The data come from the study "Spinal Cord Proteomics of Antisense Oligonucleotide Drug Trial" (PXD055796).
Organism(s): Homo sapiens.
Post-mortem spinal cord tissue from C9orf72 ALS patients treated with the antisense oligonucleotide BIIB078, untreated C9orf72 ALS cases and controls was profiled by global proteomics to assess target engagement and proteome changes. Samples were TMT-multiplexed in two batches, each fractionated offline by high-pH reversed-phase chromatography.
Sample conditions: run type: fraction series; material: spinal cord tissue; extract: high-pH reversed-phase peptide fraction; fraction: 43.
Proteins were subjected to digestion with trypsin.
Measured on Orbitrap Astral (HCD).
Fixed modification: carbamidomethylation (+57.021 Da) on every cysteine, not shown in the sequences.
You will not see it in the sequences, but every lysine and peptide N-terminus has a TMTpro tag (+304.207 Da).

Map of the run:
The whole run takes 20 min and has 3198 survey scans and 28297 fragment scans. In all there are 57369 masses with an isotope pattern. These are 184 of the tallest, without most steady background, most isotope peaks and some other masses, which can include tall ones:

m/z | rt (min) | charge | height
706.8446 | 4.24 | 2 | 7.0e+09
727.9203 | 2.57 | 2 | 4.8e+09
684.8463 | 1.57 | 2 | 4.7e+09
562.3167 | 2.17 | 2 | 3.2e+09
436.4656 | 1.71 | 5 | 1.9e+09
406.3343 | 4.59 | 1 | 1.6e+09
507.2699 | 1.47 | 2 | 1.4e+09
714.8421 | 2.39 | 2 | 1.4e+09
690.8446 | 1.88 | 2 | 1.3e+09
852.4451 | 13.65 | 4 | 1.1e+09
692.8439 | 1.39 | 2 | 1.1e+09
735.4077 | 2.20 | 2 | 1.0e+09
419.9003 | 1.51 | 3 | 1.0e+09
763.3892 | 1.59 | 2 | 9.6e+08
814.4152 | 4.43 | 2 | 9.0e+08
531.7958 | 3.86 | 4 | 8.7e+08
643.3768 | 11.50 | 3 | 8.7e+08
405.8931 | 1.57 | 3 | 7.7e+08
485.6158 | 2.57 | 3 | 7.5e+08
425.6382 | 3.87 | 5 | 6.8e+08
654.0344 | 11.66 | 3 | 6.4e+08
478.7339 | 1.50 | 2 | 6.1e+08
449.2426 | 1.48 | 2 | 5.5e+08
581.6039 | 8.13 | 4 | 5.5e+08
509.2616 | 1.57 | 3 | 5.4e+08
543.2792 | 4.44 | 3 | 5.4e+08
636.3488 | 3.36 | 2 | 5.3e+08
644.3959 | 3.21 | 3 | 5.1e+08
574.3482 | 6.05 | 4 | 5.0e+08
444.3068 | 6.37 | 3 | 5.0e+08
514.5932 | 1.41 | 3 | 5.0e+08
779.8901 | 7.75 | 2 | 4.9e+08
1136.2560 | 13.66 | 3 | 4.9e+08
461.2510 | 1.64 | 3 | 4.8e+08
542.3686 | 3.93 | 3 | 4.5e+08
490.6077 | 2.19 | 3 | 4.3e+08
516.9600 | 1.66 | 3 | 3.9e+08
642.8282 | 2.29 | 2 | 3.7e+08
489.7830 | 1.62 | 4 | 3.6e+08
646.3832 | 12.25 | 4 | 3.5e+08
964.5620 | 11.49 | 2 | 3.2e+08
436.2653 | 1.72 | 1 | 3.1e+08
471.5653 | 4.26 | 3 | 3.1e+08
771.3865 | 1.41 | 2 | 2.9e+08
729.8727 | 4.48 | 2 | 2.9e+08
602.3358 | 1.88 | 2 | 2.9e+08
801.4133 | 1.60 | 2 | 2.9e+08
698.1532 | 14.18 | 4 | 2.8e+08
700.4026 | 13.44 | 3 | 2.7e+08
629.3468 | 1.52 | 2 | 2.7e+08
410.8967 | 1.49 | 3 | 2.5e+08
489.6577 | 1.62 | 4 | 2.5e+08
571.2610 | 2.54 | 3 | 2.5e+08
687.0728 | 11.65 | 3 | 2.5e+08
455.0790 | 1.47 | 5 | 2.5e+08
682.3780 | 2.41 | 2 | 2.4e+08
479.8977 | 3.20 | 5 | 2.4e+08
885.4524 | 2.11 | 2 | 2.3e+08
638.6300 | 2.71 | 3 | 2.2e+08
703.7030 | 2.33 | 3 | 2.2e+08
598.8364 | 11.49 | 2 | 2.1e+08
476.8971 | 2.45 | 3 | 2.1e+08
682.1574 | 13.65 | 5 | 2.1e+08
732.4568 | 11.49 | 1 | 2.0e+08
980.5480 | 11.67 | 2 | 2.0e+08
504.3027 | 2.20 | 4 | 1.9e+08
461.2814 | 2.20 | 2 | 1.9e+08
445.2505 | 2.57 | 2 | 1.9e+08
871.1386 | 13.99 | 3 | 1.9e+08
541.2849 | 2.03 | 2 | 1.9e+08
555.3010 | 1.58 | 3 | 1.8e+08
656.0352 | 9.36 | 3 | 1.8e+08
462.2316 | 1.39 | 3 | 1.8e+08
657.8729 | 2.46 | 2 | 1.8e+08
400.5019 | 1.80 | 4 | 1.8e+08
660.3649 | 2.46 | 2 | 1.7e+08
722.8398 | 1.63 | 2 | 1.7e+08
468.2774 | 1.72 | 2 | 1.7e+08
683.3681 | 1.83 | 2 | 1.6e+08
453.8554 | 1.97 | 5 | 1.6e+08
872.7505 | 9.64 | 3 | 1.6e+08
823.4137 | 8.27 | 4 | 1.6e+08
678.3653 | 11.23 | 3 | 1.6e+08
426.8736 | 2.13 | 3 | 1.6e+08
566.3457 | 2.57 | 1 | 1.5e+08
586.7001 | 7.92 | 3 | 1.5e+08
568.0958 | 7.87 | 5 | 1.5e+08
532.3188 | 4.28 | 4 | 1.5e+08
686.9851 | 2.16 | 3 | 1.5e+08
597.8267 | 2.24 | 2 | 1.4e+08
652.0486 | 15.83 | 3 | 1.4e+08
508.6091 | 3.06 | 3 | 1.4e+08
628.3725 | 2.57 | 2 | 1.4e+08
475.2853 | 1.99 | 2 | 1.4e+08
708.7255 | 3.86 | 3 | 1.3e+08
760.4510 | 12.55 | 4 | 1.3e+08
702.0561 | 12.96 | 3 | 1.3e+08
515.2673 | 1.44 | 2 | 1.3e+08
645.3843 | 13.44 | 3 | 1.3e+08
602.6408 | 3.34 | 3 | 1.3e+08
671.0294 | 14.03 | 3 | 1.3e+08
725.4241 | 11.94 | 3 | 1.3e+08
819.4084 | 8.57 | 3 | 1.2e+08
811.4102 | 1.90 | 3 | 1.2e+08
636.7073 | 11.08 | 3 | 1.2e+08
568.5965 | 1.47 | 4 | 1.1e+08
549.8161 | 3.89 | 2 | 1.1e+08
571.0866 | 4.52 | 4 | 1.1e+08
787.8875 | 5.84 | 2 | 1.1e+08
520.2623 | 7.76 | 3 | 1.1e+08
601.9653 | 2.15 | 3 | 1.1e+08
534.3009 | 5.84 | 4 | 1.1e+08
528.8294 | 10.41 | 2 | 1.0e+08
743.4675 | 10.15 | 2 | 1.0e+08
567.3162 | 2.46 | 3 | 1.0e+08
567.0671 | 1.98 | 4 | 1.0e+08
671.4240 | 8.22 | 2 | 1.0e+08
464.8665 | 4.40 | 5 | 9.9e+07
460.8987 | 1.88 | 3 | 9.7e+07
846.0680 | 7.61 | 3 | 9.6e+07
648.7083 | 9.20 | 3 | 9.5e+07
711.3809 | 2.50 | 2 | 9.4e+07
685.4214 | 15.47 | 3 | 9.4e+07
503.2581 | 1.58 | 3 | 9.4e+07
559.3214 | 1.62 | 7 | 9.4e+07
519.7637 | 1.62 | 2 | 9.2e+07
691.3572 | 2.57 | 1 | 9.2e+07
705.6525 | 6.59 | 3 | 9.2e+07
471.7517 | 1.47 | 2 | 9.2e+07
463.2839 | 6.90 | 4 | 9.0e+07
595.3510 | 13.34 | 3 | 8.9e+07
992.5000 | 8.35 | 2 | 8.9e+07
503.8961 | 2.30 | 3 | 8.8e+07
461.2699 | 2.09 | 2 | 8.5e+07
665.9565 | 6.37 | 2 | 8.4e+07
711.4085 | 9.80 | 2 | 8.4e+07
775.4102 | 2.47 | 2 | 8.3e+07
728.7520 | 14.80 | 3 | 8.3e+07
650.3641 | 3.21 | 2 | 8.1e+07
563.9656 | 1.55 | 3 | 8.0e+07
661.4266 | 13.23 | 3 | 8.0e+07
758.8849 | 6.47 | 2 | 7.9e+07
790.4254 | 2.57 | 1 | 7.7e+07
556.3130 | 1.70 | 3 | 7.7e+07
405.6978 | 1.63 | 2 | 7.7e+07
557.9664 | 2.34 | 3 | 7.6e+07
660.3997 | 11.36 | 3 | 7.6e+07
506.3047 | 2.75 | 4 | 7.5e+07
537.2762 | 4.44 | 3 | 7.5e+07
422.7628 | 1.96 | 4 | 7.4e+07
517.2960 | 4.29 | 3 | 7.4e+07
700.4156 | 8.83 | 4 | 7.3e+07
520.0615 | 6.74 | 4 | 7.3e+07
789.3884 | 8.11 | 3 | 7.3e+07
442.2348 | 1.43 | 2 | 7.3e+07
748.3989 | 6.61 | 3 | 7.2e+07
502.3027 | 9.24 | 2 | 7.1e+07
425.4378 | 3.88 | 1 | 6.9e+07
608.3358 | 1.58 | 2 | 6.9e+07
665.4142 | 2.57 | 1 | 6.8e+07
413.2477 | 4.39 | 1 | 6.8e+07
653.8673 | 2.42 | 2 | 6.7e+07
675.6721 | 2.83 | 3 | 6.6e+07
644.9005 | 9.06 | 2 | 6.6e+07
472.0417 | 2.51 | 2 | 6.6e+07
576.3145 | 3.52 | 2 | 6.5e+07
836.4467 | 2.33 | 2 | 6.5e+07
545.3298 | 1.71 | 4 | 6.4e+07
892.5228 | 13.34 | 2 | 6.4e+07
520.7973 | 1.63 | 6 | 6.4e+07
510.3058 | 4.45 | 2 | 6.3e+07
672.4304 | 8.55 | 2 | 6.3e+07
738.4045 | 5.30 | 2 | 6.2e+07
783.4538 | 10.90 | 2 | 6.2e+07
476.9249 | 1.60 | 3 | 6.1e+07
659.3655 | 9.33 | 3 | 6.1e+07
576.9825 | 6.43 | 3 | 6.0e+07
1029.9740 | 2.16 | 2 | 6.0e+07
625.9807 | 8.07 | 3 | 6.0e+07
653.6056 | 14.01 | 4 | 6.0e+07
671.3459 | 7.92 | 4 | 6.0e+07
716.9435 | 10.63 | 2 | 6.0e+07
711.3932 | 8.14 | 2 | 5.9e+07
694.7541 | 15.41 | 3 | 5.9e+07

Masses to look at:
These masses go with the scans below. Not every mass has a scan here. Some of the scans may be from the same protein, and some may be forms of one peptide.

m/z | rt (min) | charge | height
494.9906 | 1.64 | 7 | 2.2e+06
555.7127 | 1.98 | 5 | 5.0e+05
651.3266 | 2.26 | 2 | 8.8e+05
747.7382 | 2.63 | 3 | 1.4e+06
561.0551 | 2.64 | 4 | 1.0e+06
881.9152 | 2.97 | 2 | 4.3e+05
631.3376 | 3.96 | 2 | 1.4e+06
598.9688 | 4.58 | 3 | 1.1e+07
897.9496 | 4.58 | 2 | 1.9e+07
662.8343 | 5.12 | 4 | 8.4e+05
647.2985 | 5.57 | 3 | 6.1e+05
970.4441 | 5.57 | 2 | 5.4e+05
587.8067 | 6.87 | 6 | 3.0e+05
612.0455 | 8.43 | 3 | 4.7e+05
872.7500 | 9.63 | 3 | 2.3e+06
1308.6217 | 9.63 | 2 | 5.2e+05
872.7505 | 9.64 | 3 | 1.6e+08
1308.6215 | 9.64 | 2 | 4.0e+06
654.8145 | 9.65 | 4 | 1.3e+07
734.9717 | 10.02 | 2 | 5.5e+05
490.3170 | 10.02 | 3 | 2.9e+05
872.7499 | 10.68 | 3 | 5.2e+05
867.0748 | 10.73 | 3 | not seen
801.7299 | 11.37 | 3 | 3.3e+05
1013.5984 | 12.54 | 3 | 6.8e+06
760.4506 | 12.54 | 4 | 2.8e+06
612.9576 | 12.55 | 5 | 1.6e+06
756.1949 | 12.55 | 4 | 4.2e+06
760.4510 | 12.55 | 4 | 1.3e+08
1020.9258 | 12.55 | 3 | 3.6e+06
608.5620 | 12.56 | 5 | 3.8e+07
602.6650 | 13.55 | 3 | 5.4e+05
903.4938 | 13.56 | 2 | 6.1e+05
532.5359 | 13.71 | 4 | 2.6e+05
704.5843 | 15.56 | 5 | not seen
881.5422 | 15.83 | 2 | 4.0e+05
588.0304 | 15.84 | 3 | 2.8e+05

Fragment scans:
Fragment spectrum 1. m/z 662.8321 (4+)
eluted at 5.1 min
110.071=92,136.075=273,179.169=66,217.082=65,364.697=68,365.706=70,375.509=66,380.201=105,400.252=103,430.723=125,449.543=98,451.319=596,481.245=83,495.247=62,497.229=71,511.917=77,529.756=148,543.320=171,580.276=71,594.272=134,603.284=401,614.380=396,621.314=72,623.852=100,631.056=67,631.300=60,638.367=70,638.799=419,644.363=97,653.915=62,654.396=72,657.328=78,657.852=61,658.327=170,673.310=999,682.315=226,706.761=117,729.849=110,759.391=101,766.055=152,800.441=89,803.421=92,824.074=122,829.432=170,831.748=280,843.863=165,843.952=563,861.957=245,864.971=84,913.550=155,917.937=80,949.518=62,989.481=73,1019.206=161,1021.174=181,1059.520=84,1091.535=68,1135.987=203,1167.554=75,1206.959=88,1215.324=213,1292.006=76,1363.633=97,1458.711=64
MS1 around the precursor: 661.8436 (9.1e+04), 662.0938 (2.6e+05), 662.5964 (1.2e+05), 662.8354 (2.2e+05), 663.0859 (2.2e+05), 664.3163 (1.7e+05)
Fragment annotation: 451.319 = y(1) +K | 614.380 = y(2) +Y | 800.441 = y(4) +GE | 1059.520 = y(7) +GDS | 543.320 = b(2) +TH | 644.363 = b(3) +T | 759.391 = b(4) +D | 380.201 = b(4)(2+) | 430.723 = b(5)(2+) +T | 989.481 = b(6) +E | 495.247 = b(6)(2+) | 603.284 = b(8)(2+) +SE | 638.799 = b(9)(2+) +A | 1363.633 = b(10) +S | 682.315 = b(10)(2+) | 529.756 = b(7)-H2O(2+) | 594.272 = b(8)-H2O(2+) | 673.310 = b(10)-H2O(2+) | 1458.711 = b(11)-H2O | 729.849 = b(11)-H2O(2+) | 658.327 = prec-H2O(4+) | 217.082 = internal TD | 110.071 = imm(H) | 136.075 = imm(Y)
Suggested sequence: THTDTESEASILGDSGEYK
Assignment confidence: 99%
Protein: Peptidyl-tRNA hydrolase 2, mitochondrial (PTRH2, Q9Y3E5)

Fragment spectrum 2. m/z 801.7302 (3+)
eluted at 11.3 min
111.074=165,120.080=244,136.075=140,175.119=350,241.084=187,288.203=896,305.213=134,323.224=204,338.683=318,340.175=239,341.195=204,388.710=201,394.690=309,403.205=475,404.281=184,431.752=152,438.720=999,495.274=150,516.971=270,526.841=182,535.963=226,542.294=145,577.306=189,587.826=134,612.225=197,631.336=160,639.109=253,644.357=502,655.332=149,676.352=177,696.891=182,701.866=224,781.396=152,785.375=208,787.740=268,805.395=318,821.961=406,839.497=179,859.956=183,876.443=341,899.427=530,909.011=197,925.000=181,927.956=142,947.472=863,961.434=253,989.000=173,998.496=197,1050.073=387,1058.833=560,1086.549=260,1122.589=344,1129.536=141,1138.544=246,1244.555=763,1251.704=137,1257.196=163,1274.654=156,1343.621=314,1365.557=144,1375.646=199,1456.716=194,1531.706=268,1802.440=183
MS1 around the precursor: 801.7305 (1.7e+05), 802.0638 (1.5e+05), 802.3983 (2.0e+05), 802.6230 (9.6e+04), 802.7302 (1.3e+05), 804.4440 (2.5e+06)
Fragment annotation: 175.119 = y(1) +R | 288.203 = y(2) +L | 631.336 = y(5) +VED | 785.375 = y(7) +D[Dehydrated]G | 899.427 = y(8) +N | 998.496 = y(9) +V | 1129.536 = y(10) +M | 1244.555 = y(11) +D | 1343.621 = y(12) +V | 1456.716 = y(13) +L | 676.352 = b(3) +DQQ | 805.395 = b(4) +E | 876.443 = b(5) +A | 947.472 = b(6) +A | 1274.654 = b(9) +LVD | 305.213 = whole tag
Suggested sequence: DQQEAALVDMVND[Dehydrated]GVEDLR
Assignment confidence: 60%
Not ruled out: DQQEAALVDMVNDGVED[Dehydrated]LR, 15%; DQQEAALVDMVNDGVE[Dehydrated]DLR, 10%
Protein: Glutathione S-transferase P (GSTP1, P09211)

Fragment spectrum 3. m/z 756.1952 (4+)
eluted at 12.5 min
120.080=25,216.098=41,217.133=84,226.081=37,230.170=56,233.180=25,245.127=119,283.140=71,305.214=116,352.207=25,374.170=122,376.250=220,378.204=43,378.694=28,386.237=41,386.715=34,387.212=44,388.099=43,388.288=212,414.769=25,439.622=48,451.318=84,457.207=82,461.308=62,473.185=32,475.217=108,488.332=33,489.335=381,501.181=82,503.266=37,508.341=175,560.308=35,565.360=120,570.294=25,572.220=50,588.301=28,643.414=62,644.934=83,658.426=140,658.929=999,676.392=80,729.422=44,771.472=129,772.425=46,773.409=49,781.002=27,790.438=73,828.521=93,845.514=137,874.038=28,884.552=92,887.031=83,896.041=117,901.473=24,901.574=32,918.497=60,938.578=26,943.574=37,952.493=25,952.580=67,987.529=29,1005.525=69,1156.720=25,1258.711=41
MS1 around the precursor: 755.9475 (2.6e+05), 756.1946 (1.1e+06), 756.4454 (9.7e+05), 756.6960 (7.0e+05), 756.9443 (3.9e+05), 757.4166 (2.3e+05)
Fragment annotation: 451.318 = y(1) +K | 508.341 = y(2) +G | 565.360 = y(3) +G | 790.438 = y(5) +N[Ammonia-loss]Q | 918.497 = y(6) +Q | 1005.525 = y(7) +S | 503.266 = y(7)(2+) | 376.250 = b(1) +A | 489.335 = b(2) +L | 643.414 = b(4) +PG | 771.472 = b(5) +Q | 884.552 = b(6) +L | 658.929 = b(7)(2+) +K | 781.002 = b(9)(2+) +PF | 845.514 = b(10)(2+) +E | 896.041 = b(11)(2+) +T | 952.580 = b(12)(2+) +L | 676.392 = y(4)-NH3 | 773.409 = y(5)-NH3 | 387.212 = y(5)-NH3(2+) | 901.473 = y(6)-NH3 | 987.529 = y(7)-H2O | 1258.711 = y(18)-NH3(2+) | 887.031 = b(11)-H2O(2+) | 943.574 = b(12)-H2O(2+) | 216.098 = internal SQ | 217.133 = internal PF-CO | 226.081 = internal QN[Ammonia-loss] | 245.127 = internal PF | 283.140 = internal PGQ | 374.170 = internal PFE | 475.217 = internal PFET | 588.301 = internal PFETL | 828.521 = internal PGQLK | 120.080 = imm(F) | 305.214 = whole tag
Suggested sequence: ALPGQLKPFETLLSQN[Ammonia-loss]QGGK
Assignment confidence: 50%
Not ruled out: ALPGQLKPFETLLSQNQ[Ammonia-loss]GGK, 25%; other, 25%
Protein: Glutathione S-transferase P (GSTP1, P09211), if the peptide is right

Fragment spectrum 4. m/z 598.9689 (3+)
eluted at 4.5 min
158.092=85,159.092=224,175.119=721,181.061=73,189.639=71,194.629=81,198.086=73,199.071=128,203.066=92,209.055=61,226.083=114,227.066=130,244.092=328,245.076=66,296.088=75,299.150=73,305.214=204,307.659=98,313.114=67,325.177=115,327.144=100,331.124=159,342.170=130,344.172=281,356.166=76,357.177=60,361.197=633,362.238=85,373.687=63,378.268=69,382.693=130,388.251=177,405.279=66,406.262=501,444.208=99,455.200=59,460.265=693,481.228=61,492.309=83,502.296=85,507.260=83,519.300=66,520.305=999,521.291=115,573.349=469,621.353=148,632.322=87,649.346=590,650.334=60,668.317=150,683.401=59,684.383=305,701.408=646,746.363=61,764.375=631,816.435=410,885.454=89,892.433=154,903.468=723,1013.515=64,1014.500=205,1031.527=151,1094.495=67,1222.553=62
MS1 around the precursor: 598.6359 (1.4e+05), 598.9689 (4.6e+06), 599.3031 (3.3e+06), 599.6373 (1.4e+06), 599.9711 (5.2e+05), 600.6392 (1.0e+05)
Fragment annotation: 175.119 = y(1) +R | 361.197 = y(2) +W | 460.265 = y(3) +V | 573.349 = y(4) +L | 701.408 = y(5) +Q | 816.435 = y(6) +D | 903.468 = y(7) +S | 1031.527 = y(8) +Q | 406.262 = b(1) +T | 520.305 = b(2) +N | 649.346 = b(3) +E | 764.375 = b(4) +D | 892.433 = b(5) +Q | 1094.495 = b(7) +SD | 1222.553 = b(8) +Q | 158.092 = y(1)-NH3 | 344.172 = y(2)-NH3 | 684.383 = y(5)-NH3 | 885.454 = y(7)-H2O | 1013.515 = y(8)-H2O | 1014.500 = y(8)-NH3 | 507.260 = y(8)-H2O(2+) | 502.296 = b(2)-H2O | 632.322 = b(3)-NH3 | 746.363 = b(4)-H2O | 378.268 = a(1) | 492.309 = a(2) | 621.353 = a(3) | 203.066 = internal SD | 226.083 = internal NE-H2O | 227.066 = internal ED-H2O | 244.092 = internal NE | 245.076 = internal ED | 313.114 = internal DQS-H2O | 331.124 = internal DQS | 357.177 = internal DQL | 444.208 = internal SDQL | 159.092 = imm(W) | 305.214 = whole tag
Suggested sequence: TNEDQSDQLVWR
Assignment confidence: 99%
Protein: Copine-6 (CPNE6, O95741)

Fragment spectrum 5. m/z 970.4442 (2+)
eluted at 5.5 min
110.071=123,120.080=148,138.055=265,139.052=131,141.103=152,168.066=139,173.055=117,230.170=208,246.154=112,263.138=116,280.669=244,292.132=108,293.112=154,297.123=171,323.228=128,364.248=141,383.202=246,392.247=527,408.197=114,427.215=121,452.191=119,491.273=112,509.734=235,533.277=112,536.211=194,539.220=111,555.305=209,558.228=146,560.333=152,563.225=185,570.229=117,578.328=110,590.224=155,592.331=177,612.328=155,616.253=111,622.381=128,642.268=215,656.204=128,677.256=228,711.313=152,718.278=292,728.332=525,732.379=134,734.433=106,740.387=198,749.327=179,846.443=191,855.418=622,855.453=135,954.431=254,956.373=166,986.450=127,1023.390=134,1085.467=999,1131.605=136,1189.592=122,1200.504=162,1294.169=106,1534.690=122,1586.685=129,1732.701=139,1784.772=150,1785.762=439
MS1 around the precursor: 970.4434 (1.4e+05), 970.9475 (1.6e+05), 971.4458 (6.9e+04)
Fragment annotation: 728.332 = y(5) | 954.431 = y(7) +PE | 1085.467 = y(8) +M | 1200.504 = y(9) +D | 392.247 = b(1) +S | 612.328 = b(3) +GY | 740.387 = b(4) +Q | 855.418 = b(5) +D | 986.450 = b(6) +M | 711.313 = y(5)-NH3 | 364.248 = a(1) | 120.080 = imm(F)
Suggested sequence: SGYQDMPEYENFR
Assignment confidence: 98%
Protein: Protein transport protein Sec23A (SEC23A, Q15436)

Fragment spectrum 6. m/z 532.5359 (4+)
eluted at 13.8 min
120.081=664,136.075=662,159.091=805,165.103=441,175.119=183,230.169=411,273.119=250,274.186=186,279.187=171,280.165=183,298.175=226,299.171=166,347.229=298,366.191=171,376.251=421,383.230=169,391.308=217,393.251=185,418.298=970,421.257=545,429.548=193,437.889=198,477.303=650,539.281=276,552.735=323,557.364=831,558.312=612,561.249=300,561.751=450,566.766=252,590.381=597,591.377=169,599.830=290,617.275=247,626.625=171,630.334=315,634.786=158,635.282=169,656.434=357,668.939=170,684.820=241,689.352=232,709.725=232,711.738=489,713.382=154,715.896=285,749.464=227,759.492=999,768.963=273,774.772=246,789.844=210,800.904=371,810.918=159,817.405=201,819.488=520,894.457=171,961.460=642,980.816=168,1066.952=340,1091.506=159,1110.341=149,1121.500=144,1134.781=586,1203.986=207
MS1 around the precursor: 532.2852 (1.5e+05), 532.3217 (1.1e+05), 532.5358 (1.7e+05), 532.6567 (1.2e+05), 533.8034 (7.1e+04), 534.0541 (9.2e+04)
Fragment annotation: 175.119 = y(1) +R | 274.186 = y(2) +V | 421.257 = y(3) +F | 558.312 = y(4) +H | 689.352 = y(5) +M | 817.405 = y(6) +Q | 961.460 = y(8) +GS | 1121.500 = y(9) +C | 561.249 = y(9)(2+) | 634.786 = y(10)(2+) +F | 418.298 = b(1) +L | 759.492 = b(4) +ILD | 552.735 = y(9)-NH3(2+) | 273.119 = internal GSQ | 120.081 = imm(F) | 561.751 = y(9)(2+) iso1
Suggested sequence: LILDVFCGSQMHFVR via the M+1 peak
Assignment confidence: 99%
Protein: Glucose-6-phosphate 1-dehydrogenase (G6PD, P11413)

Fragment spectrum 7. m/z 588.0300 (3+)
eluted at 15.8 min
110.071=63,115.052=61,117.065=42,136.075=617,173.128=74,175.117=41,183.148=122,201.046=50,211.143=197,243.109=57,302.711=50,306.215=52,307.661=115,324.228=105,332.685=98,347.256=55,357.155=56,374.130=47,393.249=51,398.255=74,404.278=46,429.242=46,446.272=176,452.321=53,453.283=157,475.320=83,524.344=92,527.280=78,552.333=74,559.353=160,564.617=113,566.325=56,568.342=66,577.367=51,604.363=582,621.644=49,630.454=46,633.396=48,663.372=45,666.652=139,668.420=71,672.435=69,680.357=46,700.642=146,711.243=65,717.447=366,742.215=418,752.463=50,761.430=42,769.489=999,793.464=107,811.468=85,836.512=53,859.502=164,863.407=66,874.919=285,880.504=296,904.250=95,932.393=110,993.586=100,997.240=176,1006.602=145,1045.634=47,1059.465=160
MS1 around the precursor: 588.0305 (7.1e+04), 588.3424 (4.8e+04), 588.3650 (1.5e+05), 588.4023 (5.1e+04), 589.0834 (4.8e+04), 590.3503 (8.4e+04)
Fragment annotation: 175.117 = y(1) +R | 446.272 = y(4) +SIA | 559.353 = y(5) +L | 672.435 = y(6) +L | 769.489 = y(7) +P | 1045.634 = y(9) +YL | 404.278 = b(1) +V | 475.320 = b(2) +A | 604.363 = b(3) +E | 717.447 = b(4) +L | 880.504 = b(5) +Y | 993.586 = b(6) +L | 429.242 = y(4)-NH3 | 752.463 = y(7)-NH3 | 183.148 = internal LP-CO | 211.143 = internal LP | 324.228 = internal LPL | 524.344 = internal PLLSI | 136.075 = imm(Y)
Suggested sequence: VAELYLPLLSIAR
Assignment confidence: 99%
Protein: Dedicator of cytokinesis protein 6 (DOCK6, Q96HP0)

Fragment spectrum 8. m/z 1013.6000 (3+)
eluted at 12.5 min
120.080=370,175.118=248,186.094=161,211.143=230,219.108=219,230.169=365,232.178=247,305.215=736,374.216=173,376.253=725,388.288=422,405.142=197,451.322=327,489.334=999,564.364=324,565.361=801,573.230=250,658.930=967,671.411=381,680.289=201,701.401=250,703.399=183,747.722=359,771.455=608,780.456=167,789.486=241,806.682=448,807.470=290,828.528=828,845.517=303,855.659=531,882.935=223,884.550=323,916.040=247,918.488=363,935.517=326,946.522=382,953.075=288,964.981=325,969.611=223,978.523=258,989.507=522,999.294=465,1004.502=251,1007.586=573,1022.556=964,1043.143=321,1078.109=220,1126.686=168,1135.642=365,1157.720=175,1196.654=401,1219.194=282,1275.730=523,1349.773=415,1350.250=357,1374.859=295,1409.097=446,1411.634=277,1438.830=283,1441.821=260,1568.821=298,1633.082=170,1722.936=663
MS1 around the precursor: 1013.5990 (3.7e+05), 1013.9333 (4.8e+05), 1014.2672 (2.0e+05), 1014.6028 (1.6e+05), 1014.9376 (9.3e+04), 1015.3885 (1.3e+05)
Fragment annotation: 451.322 = y(1) +K | 565.361 = y(3) +GG | 807.470 = y(5) +NQ | 935.517 = y(6) +Q | 1022.556 = y(7) +S | 1135.642 = y(8) +L | 1349.773 = y(10) +TL | 1722.936 = y(13) +PFE | 1078.109 = y(14)(2+) +K | 1275.730 = y(18)(2+) | 376.253 = b(1) +A | 489.334 = b(2) +L | 771.455 = b(5) +PGQ | 884.550 = b(6) +L | 658.930 = b(7)(2+) +K | 845.517 = b(10)(2+) +PFE | 918.488 = y(6)-NH3 | 1007.586 = prec-H2O(3+) | 211.143 = internal LP | 828.528 = internal PGQLK | 120.080 = imm(F) | 305.215 = whole tag
Suggested sequence: ALPGQLKPFETLLSQNQGGK
Assignment confidence: 99%
Protein: Glutathione S-transferase P (GSTP1, P09211)

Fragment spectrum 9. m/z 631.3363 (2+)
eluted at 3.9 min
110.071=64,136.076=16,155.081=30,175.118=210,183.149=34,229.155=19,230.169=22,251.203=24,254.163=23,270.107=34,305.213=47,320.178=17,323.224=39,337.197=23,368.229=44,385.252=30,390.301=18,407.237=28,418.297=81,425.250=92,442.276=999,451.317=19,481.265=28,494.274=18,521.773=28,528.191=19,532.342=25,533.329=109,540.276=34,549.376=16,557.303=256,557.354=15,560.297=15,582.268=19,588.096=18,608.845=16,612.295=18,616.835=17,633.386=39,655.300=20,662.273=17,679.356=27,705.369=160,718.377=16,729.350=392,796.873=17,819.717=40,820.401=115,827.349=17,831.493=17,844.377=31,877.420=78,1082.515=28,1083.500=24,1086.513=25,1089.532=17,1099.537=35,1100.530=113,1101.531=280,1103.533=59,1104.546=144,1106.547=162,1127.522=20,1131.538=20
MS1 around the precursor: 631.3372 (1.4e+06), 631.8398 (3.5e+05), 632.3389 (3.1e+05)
Fragment annotation: 175.118 = y(1) +R | 385.252 = y(3) +PL | 442.276 = y(4) +G | 557.303 = y(5) +D | 729.350 = y(7) +GD | 844.377 = y(8) +D | 418.297 = b(1) +L | 533.329 = b(2) +D | 705.369 = b(4) +GD | 820.401 = b(5) +D | 877.420 = b(6) +G | 368.229 = y(3)-NH3 | 425.250 = y(4)-NH3 | 540.276 = y(5)-NH3 | 655.300 = y(6)-NH3 | 827.349 = y(8)-NH3 | 390.301 = a(1) | 155.081 = internal GP | 270.107 = internal DGP | 305.213 = whole tag
Suggested sequence: LDGDDGPLR
Assignment confidence: 99%
Protein: Copine-6 (CPNE6, O95741)

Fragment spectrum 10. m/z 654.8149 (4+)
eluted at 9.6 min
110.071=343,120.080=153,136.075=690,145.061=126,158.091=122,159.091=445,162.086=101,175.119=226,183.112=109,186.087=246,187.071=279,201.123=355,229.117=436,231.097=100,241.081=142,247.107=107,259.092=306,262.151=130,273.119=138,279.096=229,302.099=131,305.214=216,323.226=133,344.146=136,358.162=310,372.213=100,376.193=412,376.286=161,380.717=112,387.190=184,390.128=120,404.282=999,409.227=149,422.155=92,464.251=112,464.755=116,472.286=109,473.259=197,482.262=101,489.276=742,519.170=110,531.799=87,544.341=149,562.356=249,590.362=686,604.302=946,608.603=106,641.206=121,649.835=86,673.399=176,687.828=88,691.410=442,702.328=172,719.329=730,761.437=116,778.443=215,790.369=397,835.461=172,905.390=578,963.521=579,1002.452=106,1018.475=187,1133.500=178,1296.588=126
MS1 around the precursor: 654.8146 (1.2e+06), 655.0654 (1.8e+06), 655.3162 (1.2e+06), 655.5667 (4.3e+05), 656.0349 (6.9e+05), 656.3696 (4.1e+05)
Fragment annotation: 175.119 = y(1) +R | 262.151 = y(2) +S | 376.193 = y(3) +N | 489.276 = y(4) +I | 604.302 = y(5) +D | 719.329 = y(6) +D | 790.369 = y(7) +A | 905.390 = y(8) +D | 1018.475 = y(9) +L | 1133.500 = y(10) +D | 404.282 = b(1) +V | 590.362 = b(2) +W | 691.410 = b(3) +T | 778.443 = b(4) +S | 835.461 = b(5) +G | 963.521 = b(6) +Q | 158.091 = y(1)-NH3 | 673.399 = b(3)-H2O | 376.286 = a(1) | 145.061 = internal SG | 186.087 = internal GQ | 187.071 = internal DA | 201.123 = internal VE-CO | 229.117 = internal VE | 231.097 = internal EE-CO | 241.081 = internal EE-H2O | 259.092 = internal EE | 273.119 = internal SGQ | 279.096 = internal YD | 302.099 = internal DAD | 344.146 = internal DLD | 358.162 = internal VEE | 422.155 = internal EEY | 136.075 = imm(Y) | 159.091 = imm(W) | 305.214 = whole tag
Suggested sequence: VWTSGQVEEYDLDADDINSR
Assignment confidence: 99%
Protein: Aquaporin-1 (AQP1, P29972)

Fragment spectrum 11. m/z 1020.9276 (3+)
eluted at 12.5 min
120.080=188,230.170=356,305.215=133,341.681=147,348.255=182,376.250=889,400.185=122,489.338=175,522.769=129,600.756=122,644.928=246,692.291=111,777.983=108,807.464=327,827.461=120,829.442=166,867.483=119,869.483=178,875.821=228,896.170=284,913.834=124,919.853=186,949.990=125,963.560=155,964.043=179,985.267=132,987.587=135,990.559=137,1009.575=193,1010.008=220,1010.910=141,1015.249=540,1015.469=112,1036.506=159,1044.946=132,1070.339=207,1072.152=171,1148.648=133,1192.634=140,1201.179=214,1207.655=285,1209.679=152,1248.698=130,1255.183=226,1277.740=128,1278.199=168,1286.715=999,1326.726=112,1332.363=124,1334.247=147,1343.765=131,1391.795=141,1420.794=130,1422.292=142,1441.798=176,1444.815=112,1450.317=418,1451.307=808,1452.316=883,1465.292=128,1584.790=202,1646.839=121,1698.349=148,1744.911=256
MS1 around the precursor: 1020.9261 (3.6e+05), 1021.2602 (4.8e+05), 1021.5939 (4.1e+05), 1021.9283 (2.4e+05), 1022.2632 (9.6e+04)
Fragment annotation: no ion series assigned
Suggested sequence: no confident match

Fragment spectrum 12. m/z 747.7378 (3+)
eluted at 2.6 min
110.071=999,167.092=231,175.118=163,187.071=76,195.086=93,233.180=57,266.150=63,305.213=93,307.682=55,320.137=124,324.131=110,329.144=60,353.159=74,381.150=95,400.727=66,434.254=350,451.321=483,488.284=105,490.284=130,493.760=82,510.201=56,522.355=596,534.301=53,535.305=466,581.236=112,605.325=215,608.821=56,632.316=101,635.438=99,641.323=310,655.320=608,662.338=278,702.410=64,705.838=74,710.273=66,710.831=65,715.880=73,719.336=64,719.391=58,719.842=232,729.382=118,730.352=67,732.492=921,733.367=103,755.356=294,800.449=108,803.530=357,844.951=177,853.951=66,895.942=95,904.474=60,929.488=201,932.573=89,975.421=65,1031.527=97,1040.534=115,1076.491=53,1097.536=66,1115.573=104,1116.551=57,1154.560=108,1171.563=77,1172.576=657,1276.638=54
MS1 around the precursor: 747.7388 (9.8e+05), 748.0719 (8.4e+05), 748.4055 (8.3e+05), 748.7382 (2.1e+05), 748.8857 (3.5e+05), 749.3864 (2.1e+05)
Fragment annotation: 451.321 = y(1) +K | 522.355 = y(2) +A | 635.438 = y(3) +I | 732.492 = y(4) +P | 803.530 = y(5) +A | 932.573 = y(6) +E | 853.951 = y(14)(2+) | 904.474 = y(15)(2+) +T | 434.254 = b(1) +E | 535.305 = b(2) +T | 800.449 = b(5) +PPA | 929.488 = b(6) +E | 1172.576 = b(9) +GEG | 655.320 = b(10)(2+) +H | 719.842 = b(11)(2+) +E | 755.356 = b(12)(2+) +A | 895.942 = b(15)(2+) +PIA | 844.951 = y(14)-H2O(2+) | 1097.536 = b(8)-H2O | 1154.560 = b(9)-H2O | 710.831 = b(11)-H2O(2+) | 167.092 = internal GH-CO | 187.071 = internal EG | 195.086 = internal GH | 266.150 = internal PPA | 324.131 = internal EGH | 381.150 = internal GEGH | 110.071 = imm(H) | 305.213 = whole tag
Suggested sequence: ETPPAEGEGHEAPIAK
Assignment confidence: 99%
Protein: SH3 and PX domain-containing protein 2A (SH3PXD2A, Q5TCZ1)

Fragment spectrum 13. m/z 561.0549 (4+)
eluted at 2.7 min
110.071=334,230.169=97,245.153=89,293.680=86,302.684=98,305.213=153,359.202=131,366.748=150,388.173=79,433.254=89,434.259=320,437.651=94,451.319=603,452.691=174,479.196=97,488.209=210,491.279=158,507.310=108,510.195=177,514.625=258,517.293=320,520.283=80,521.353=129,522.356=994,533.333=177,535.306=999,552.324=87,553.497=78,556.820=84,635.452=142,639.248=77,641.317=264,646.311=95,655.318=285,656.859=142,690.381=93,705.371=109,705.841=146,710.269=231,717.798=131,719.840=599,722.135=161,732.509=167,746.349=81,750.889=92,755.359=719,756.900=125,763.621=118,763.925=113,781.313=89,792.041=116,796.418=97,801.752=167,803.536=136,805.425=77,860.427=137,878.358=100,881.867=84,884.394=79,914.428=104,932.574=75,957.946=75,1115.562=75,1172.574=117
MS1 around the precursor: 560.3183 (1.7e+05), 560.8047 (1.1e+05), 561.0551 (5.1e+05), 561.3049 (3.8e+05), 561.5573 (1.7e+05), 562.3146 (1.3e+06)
Same neutral mass as scan 12, in a different charge state and at about the same time. The peaks in common include scan 12's b(9), b(10)(2+), b(11)(2+), b(12)(2+), y(1), y(2), y(5) and y(6).
Fragment annotation: 451.319 = y(1) +K | 522.356 = y(2) +A | 366.748 = y(4)(2+) +PI | 803.536 = y(5) +A | 932.574 = y(6) +E | 656.859 = y(10)(2+) | 756.900 = y(12)(2+) +AE | 805.425 = y(13)(2+) +P | 434.259 = b(1) +E | 535.306 = b(2) +T | 1115.562 = b(8) | 1172.574 = b(9) +G | 655.318 = b(10)(2+) +H | 719.840 = b(11)(2+) +E | 755.359 = b(12)(2+) +A | 860.427 = b(14)(2+) +PI | 796.418 = y(13)-H2O(2+) | 517.293 = b(2)-H2O | 646.311 = b(10)-H2O(2+) | 746.349 = b(12)-H2O(2+) | 507.310 = a(2) | 110.071 = imm(H) | 305.213 = whole tag
Suggested sequence: ETPPAEGEGHEAPIAK
Assignment confidence: 99%
Protein: SH3 and PX domain-containing protein 2A (SH3PXD2A, Q5TCZ1)

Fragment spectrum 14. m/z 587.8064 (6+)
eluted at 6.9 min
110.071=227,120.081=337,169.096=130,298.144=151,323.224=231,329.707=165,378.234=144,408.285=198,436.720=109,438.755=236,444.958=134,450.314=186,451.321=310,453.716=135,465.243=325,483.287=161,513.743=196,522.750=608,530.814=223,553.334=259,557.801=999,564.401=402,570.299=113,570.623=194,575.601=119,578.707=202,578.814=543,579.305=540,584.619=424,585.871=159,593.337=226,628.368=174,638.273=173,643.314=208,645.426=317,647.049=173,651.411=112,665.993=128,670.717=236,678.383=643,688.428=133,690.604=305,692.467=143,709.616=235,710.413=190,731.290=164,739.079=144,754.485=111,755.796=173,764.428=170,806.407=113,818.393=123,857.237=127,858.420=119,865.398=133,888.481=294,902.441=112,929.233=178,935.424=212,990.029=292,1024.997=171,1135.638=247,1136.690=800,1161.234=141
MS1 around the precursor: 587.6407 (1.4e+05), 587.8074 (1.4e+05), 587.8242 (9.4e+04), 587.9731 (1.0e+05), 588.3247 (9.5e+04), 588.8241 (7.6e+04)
Fragment annotation: 451.321 = y(1) +K | 564.401 = y(2) +L | 692.467 = y(3) +Q | 628.368 = b(3) +SHV | 436.720 = b(5)(2+) +ED | 465.243 = b(6)(2+) +G | 522.750 = b(7)(2+) +D | 643.314 = b(10)(2+) +IAG | 806.407 = b(14)(2+) | 990.029 = y(16)-H2O(2+) | 513.743 = b(7)-H2O(2+) | 110.071 = imm(H)
Suggested sequence: SHVEDGDIAGAPASSPEAPPAEQDPVQLK via the M+1 peak
Assignment confidence: 85%
Not ruled out: other, 15%
Protein: Ribosome-binding protein 1 (RRBP1, Q9P2E9)

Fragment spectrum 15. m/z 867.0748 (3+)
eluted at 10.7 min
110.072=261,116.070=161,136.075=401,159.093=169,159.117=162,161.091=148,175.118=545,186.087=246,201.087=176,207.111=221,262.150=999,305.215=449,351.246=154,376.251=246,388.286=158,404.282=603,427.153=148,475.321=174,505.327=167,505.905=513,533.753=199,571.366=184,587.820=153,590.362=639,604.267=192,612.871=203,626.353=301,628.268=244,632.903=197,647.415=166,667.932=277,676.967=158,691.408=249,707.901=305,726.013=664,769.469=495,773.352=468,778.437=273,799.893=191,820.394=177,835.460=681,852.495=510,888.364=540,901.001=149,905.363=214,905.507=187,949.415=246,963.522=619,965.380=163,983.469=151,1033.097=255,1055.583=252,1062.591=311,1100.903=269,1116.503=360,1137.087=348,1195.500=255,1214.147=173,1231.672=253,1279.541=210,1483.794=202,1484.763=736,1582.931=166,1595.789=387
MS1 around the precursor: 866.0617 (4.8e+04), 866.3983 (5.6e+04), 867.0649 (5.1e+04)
Relative to scan 10, the neutral mass is about 17.03 Da lighter. Recurring here: that scan's b(1), b(2), b(3), b(4), b(5), b(6), y(1) and y(2). Moved by the same mass: that scan's y(7) to 773.352, y(8) to 888.364.
Fragment annotation: 175.118 = y(1) +R | 262.150 = y(2) +S | 773.352 = y(7) | 888.364 = y(8) +D | 1279.541 = y(11) +YDL | 404.282 = b(1) +V | 590.362 = b(2) +W | 691.408 = b(3) +T | 778.437 = b(4) +S | 835.460 = b(5) +G | 963.522 = b(6) +Q | 1062.591 = b(7) +V | 136.075 = imm(Y) | 159.093 = imm(W) | 305.215 = whole tag
Suggested sequence: VWTSGQVEEYDLDADDIN[Ammonia-loss]SR
Assignment confidence: 70%
Not ruled out: other, 30%
Protein: Aquaporin-1 (AQP1, P29972), if the peptide is right

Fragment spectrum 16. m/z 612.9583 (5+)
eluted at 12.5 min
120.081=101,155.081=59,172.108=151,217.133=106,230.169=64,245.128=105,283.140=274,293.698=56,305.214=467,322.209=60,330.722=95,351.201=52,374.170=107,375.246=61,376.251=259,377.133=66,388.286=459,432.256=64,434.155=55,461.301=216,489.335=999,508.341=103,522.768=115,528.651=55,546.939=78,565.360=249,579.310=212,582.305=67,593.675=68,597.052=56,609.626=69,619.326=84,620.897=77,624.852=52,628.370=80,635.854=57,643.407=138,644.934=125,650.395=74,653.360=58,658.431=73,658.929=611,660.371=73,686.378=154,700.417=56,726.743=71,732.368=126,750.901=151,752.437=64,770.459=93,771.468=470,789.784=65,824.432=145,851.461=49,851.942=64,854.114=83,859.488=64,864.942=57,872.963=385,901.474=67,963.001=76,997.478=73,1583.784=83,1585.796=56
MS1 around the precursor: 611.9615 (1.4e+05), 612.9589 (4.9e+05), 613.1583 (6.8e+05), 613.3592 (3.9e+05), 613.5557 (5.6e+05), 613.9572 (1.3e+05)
Fragment annotation: no ion series assigned
Suggested sequence: no reliable match

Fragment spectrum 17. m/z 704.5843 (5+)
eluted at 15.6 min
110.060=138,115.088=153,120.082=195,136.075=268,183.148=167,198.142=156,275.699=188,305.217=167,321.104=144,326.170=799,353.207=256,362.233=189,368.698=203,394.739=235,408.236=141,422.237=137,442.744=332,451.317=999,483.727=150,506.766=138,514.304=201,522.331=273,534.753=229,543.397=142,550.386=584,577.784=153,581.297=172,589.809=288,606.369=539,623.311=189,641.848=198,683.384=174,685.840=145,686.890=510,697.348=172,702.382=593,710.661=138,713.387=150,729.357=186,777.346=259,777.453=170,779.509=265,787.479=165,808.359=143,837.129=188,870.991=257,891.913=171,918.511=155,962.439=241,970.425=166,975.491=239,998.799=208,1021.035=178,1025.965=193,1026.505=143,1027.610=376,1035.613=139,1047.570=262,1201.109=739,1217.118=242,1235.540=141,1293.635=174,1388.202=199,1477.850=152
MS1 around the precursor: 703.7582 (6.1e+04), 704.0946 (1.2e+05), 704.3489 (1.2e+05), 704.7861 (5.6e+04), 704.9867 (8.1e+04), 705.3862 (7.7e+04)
Fragment annotation: 451.317 = y(1) +K | 550.386 = y(2) +V | 275.699 = y(2)(2+) | 702.382 = b(3) +YYA | 975.491 = b(5) +LC | 1293.635 = b(9) | 326.170 = internal PLD | 120.082 = imm(F) | 136.075 = imm(Y) | 305.217 = whole tag
Suggested sequence: YYALCGFGGVLSCGLTHTAVVPLDLVK
Assignment confidence: 60%
Not ruled out: other, 40%
Protein: Isoform B of Solute carrier family 25 member 3 (SLC25A3, Q00325-2), if the peptide is right

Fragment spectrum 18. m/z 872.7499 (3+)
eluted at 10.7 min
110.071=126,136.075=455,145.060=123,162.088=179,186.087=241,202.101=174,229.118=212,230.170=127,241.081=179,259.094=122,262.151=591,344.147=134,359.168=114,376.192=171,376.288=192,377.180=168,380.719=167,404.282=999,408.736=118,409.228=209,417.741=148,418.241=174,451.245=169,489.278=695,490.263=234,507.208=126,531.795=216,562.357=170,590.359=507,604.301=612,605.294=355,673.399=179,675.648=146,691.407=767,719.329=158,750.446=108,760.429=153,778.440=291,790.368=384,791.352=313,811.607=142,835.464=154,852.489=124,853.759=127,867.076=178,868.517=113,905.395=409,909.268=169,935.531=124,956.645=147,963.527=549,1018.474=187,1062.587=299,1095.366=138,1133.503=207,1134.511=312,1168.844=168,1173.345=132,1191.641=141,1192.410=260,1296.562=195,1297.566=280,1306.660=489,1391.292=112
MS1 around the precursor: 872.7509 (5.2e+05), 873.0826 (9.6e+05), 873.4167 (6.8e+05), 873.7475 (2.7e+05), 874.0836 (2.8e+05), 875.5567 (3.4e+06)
Same neutral mass as scan 10, in a different charge state. Shared peaks include scan 10's y(3), y(4), y(5), y(6), y(7), y(8), y(9) and y(10).
Fragment annotation: 262.151 = y(2) +SR | 376.192 = y(3) +N | 489.278 = y(4) +I | 604.301 = y(5) +D | 719.329 = y(6) +D | 790.368 = y(7) +A | 905.395 = y(8) +D | 1018.474 = y(9) +L | 1133.503 = y(10) +D | 1296.562 = y(11) +Y | 404.282 = b(1) +V | 590.359 = b(2) +W | 691.407 = b(3) +T | 778.440 = b(4) +S | 835.464 = b(5) +G | 963.527 = b(6) +Q | 1062.587 = b(7) +V | 1191.641 = b(8) +E | 359.168 = y(3)-NH3 | 673.399 = b(3)-H2O | 760.429 = b(4)-H2O | 376.288 = a(1) | 750.446 = a(4) | 867.076 = prec-NH3(3+) | 145.060 = internal SG | 186.087 = internal GQ | 229.118 = internal VE | 241.081 = internal EE-H2O | 259.094 = internal EE | 344.147 = internal DLD | 507.208 = internal YDLD | 136.075 = imm(Y) | 1297.566 = y(11) iso1
Suggested sequence: VWTSGQVEEYDLDADDINSR
Assignment confidence: 99%
Protein: Aquaporin-1 (AQP1, P29972)

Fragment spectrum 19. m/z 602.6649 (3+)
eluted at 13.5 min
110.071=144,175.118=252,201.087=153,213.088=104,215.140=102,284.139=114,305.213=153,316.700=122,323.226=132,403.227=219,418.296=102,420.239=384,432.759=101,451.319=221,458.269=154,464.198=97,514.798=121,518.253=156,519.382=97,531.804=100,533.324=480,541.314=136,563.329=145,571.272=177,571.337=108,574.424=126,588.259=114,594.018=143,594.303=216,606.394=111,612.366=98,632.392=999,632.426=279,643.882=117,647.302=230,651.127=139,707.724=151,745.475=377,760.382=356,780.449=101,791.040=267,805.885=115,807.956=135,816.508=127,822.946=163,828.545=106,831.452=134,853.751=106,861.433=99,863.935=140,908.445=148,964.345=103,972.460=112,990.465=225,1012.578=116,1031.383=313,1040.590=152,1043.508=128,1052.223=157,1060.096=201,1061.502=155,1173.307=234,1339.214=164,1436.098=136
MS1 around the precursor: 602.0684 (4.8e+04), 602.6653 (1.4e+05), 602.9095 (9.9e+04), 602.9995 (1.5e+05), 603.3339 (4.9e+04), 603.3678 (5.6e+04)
Fragment annotation: 175.118 = y(1) +R | 403.227 = y(3) +LD | 518.253 = y(4) +D | 647.302 = y(5) +E | 760.382 = y(6) +L | 861.433 = y(7) +T | 990.465 = y(8) +E | 1061.502 = y(9) +A | 420.239 = b(1) +D | 533.324 = b(2) +I | 632.392 = b(3) +V | 745.475 = b(4) +I | 816.508 = b(5) +A | 972.460 = y(8)-H2O | 1043.508 = y(9)-H2O | 305.213 = whole tag
Suggested sequence: DIVIAETLEDLDR
Assignment confidence: 99%
Protein: Reticulocalbin-3 (RCN3, Q96D15)

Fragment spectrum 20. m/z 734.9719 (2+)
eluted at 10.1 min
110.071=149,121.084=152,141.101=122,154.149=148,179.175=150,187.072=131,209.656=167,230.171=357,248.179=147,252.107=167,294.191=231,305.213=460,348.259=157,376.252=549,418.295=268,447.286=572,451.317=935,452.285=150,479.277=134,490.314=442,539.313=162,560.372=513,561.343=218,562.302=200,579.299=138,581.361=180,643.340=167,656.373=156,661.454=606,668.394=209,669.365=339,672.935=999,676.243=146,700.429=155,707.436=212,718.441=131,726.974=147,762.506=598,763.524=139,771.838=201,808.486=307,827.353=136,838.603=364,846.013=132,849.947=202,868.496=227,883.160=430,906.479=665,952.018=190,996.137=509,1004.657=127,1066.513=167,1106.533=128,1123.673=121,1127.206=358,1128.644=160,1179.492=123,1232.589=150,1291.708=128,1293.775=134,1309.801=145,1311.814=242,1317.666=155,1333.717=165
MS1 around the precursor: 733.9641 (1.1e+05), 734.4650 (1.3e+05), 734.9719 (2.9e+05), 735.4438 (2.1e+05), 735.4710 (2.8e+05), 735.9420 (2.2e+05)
Fragment annotation: 451.317 = y(1) +K | 661.454 = y(3) +PL | 762.506 = y(4) +T | 376.252 = b(1) +A | 447.286 = b(2) +A | 560.372 = b(3) +L | 707.436 = b(4) +F | 808.486 = b(5) +T | 1004.657 = y(6)-H2O | 348.259 = a(1) | 305.213 = whole tag
Suggested sequence: AALFTPLK
Assignment confidence: 98%
Protein: Protein transport protein Sec23A (SEC23A, Q15436)

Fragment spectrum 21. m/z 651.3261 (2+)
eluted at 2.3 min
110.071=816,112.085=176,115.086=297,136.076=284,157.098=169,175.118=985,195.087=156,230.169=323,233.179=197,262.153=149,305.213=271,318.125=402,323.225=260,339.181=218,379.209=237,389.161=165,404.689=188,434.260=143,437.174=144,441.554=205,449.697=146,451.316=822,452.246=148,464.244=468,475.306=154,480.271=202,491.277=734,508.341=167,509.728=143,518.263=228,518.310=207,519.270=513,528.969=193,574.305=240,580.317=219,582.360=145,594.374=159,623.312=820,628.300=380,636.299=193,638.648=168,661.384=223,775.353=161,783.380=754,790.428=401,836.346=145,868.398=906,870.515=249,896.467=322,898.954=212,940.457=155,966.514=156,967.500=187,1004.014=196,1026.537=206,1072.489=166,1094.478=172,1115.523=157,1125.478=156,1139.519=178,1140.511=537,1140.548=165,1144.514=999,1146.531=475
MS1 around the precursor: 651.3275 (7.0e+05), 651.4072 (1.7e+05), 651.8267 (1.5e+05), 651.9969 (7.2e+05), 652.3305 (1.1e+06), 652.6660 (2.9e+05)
Fragment annotation: 175.118 = y(1) +R | 519.270 = y(4) +IAC | 868.398 = y(7) +GYE | 434.260 = b(1) +E | 491.277 = b(2) +G | 783.380 = b(4) +YE | 896.467 = b(5) +I | 967.500 = b(6) +A | 318.125 = y(2)-NH3 | 389.161 = y(3)-NH3 | 112.085 = imm(R-NH3) | 136.076 = imm(Y) | 305.213 = whole tag
Suggested sequence: EGYEIACR
Assignment confidence: 99%
Protein: T-complex protein 1 subunit theta (CCT8, P50990)

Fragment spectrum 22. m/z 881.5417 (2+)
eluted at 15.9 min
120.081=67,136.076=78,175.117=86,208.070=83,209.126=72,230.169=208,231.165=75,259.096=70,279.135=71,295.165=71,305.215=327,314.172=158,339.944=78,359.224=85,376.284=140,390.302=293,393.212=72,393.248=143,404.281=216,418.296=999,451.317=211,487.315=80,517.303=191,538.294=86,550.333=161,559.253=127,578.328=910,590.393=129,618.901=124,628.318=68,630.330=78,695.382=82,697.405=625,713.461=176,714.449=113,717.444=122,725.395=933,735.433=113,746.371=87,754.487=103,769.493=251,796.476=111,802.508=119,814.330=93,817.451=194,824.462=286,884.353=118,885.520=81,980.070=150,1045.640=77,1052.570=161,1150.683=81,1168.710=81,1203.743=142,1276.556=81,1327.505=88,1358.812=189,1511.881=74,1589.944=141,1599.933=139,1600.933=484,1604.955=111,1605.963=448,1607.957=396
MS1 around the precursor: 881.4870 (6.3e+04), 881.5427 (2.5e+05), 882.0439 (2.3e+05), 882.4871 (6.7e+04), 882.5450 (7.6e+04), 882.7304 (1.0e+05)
The same neutral mass as scan 7, in a different charge state and at about the same time. Shared peaks include scan 7's b(1), b(4), y(1), y(7) and y(9).
Fragment annotation: 175.117 = y(1) +R | 769.493 = y(7) | 1045.640 = y(9) +YL | 1358.812 = y(12) +AEL | 404.281 = b(1) +V | 717.444 = b(4) +AEL | 1203.743 = b(8) | 376.284 = a(1) | 136.076 = imm(Y) | 305.215 = whole tag
Suggested sequence: VAELYLPLLSIAR
Assignment confidence: 90%
Protein: Dedicator of cytokinesis protein 6 (DOCK6, Q96HP0)

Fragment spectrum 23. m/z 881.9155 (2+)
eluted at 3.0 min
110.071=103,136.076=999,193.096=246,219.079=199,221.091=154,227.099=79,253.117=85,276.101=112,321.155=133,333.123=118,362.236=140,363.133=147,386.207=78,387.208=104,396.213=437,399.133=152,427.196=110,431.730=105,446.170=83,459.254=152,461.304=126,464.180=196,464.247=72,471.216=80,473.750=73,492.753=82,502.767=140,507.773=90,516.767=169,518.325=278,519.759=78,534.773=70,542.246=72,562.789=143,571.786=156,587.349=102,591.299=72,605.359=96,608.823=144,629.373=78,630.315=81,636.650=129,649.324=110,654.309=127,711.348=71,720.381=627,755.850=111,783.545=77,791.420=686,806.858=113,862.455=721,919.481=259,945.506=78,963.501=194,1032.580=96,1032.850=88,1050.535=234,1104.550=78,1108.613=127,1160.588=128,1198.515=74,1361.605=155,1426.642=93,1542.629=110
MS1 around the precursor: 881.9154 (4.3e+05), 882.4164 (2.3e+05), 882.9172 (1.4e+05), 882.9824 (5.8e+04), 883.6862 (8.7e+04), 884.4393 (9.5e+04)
Fragment annotation: 253.117 = y(2) +YA | 362.236 = b(1) +G | 461.304 = b(2) +V | 518.325 = b(3) +G | 605.359 = b(4) +S | 720.381 = b(5) +N[Deamidated] | 791.420 = b(6) +A | 862.455 = b(7) +A | 963.501 = b(8) +T | 1050.535 = b(9) +S | 587.349 = b(4)-H2O | 1160.588 = b(10)-H2O | 193.096 = internal GY-CO | 219.079 = internal M[Oxidation]A | 221.091 = internal GY | 276.101 = internal QM[Oxidation] | 333.123 = internal M[Oxidation]AGG | 363.133 = internal SQM[Oxidation] | 464.180 = internal TSQM[Oxidation] | 136.076 = imm(Y)
Suggested sequence: GVGSN[Deamidated]AATSQM[Oxidation]AGGYA
Assignment confidence: 99%
Protein: Plasmolipin (PLLP, Q9Y342)

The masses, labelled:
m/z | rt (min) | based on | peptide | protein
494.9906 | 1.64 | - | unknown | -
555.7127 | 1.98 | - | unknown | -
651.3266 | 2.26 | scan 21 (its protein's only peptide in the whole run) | EGYEIACR | CCT8 (rests on one peptide)
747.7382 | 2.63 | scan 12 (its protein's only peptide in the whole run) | ETPPAEGEGHEAPIAK | SH3PXD2A (rests on one peptide)
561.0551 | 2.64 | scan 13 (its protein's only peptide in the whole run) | ETPPAEGEGHEAPIAK | SH3PXD2A (rests on one peptide)
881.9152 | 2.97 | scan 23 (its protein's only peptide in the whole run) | GVGSN[Deamidated]AATSQM[Oxidation]AGGYA | PLLP (rests on one peptide)
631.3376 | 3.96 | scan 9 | LDGDDGPLR | CPNE6
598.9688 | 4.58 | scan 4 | TNEDQSDQLVWR | CPNE6
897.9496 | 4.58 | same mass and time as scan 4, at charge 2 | TNEDQSDQLVWR | CPNE6
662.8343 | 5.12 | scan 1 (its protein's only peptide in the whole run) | THTDTESEASILGDSGEYK | PTRH2 (rests on one peptide)
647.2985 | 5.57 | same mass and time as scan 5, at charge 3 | SGYQDMPEYENFR | SEC23A
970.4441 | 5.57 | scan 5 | SGYQDMPEYENFR | SEC23A
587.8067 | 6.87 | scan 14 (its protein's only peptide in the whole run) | SHVEDGDIAGAPASSPEAPPAEQDPVQLK via the M+1 peak | RRBP1 (rests on one peptide)
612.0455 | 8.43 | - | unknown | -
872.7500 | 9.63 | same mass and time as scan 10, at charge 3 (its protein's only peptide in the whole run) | VWTSGQVEEYDLDADDINSR | AQP1 (rests on one peptide)
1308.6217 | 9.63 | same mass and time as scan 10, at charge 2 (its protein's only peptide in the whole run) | VWTSGQVEEYDLDADDINSR | AQP1 (rests on one peptide)
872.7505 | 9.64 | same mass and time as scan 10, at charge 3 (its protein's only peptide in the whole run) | VWTSGQVEEYDLDADDINSR | AQP1 (rests on one peptide)
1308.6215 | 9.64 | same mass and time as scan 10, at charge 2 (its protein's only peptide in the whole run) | VWTSGQVEEYDLDADDINSR | AQP1 (rests on one peptide)
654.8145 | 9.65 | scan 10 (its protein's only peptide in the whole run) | VWTSGQVEEYDLDADDINSR | AQP1 (rests on one peptide)
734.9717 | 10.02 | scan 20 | AALFTPLK | SEC23A
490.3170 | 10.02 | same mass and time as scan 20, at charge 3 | AALFTPLK | SEC23A
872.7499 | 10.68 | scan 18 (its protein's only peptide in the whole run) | VWTSGQVEEYDLDADDINSR | AQP1 (rests on one peptide)
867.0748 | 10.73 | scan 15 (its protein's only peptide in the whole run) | VWTSGQVEEYDLDADDIN[Ammonia-loss]SR (uncertain) | AQP1, if the peptide is right (rests on one peptide)
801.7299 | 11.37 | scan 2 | DQQEAALVDMVND[Dehydrated]GVEDLR (site uncertain) | GSTP1
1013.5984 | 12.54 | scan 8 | ALPGQLKPFETLLSQNQGGK | GSTP1
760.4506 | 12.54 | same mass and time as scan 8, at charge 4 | ALPGQLKPFETLLSQNQGGK | GSTP1
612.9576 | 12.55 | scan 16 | unknown | -
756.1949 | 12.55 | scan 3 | ALPGQLKPFETLLSQN[Ammonia-loss]QGGK (only a guess) | GSTP1, if the peptide is right
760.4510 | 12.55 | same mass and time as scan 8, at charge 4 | ALPGQLKPFETLLSQNQGGK | GSTP1
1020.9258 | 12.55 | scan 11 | unknown | -
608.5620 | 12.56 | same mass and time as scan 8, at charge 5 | ALPGQLKPFETLLSQNQGGK | GSTP1
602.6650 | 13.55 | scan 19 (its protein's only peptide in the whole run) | DIVIAETLEDLDR | RCN3 (rests on one peptide)
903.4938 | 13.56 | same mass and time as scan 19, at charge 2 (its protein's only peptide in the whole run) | DIVIAETLEDLDR | RCN3 (rests on one peptide)
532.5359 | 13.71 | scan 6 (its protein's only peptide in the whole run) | LILDVFCGSQMHFVR via the M+1 peak | G6PD (rests on one peptide)
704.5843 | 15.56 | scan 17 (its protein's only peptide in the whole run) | YYALCGFGGVLSCGLTHTAVVPLDLVK (uncertain) | SLC25A3, if the peptide is right (rests on one peptide)
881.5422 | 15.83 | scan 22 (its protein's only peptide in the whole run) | VAELYLPLLSIAR | DOCK6 (rests on one peptide)
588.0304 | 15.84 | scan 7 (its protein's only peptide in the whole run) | VAELYLPLLSIAR | DOCK6 (rests on one peptide)

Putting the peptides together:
- Scans 2 and 8: 2 peptides of Glutathione S-transferase P (GSTP1, P09211). These scans cover residues 83-101 and 122-141 of its 210 residues. Scan 3 may belong here too.
- Scans 4 and 9: 2 peptides of Copine-6 (CPNE6, O95741). These scans cover residues 181-192 and 482-490 of its 557 residues.
- Scans 5 and 20: 2 peptides of Protein transport protein Sec23A (SEC23A, Q15436). These scans cover residues 39-46 and 670-682 of its 765 residues.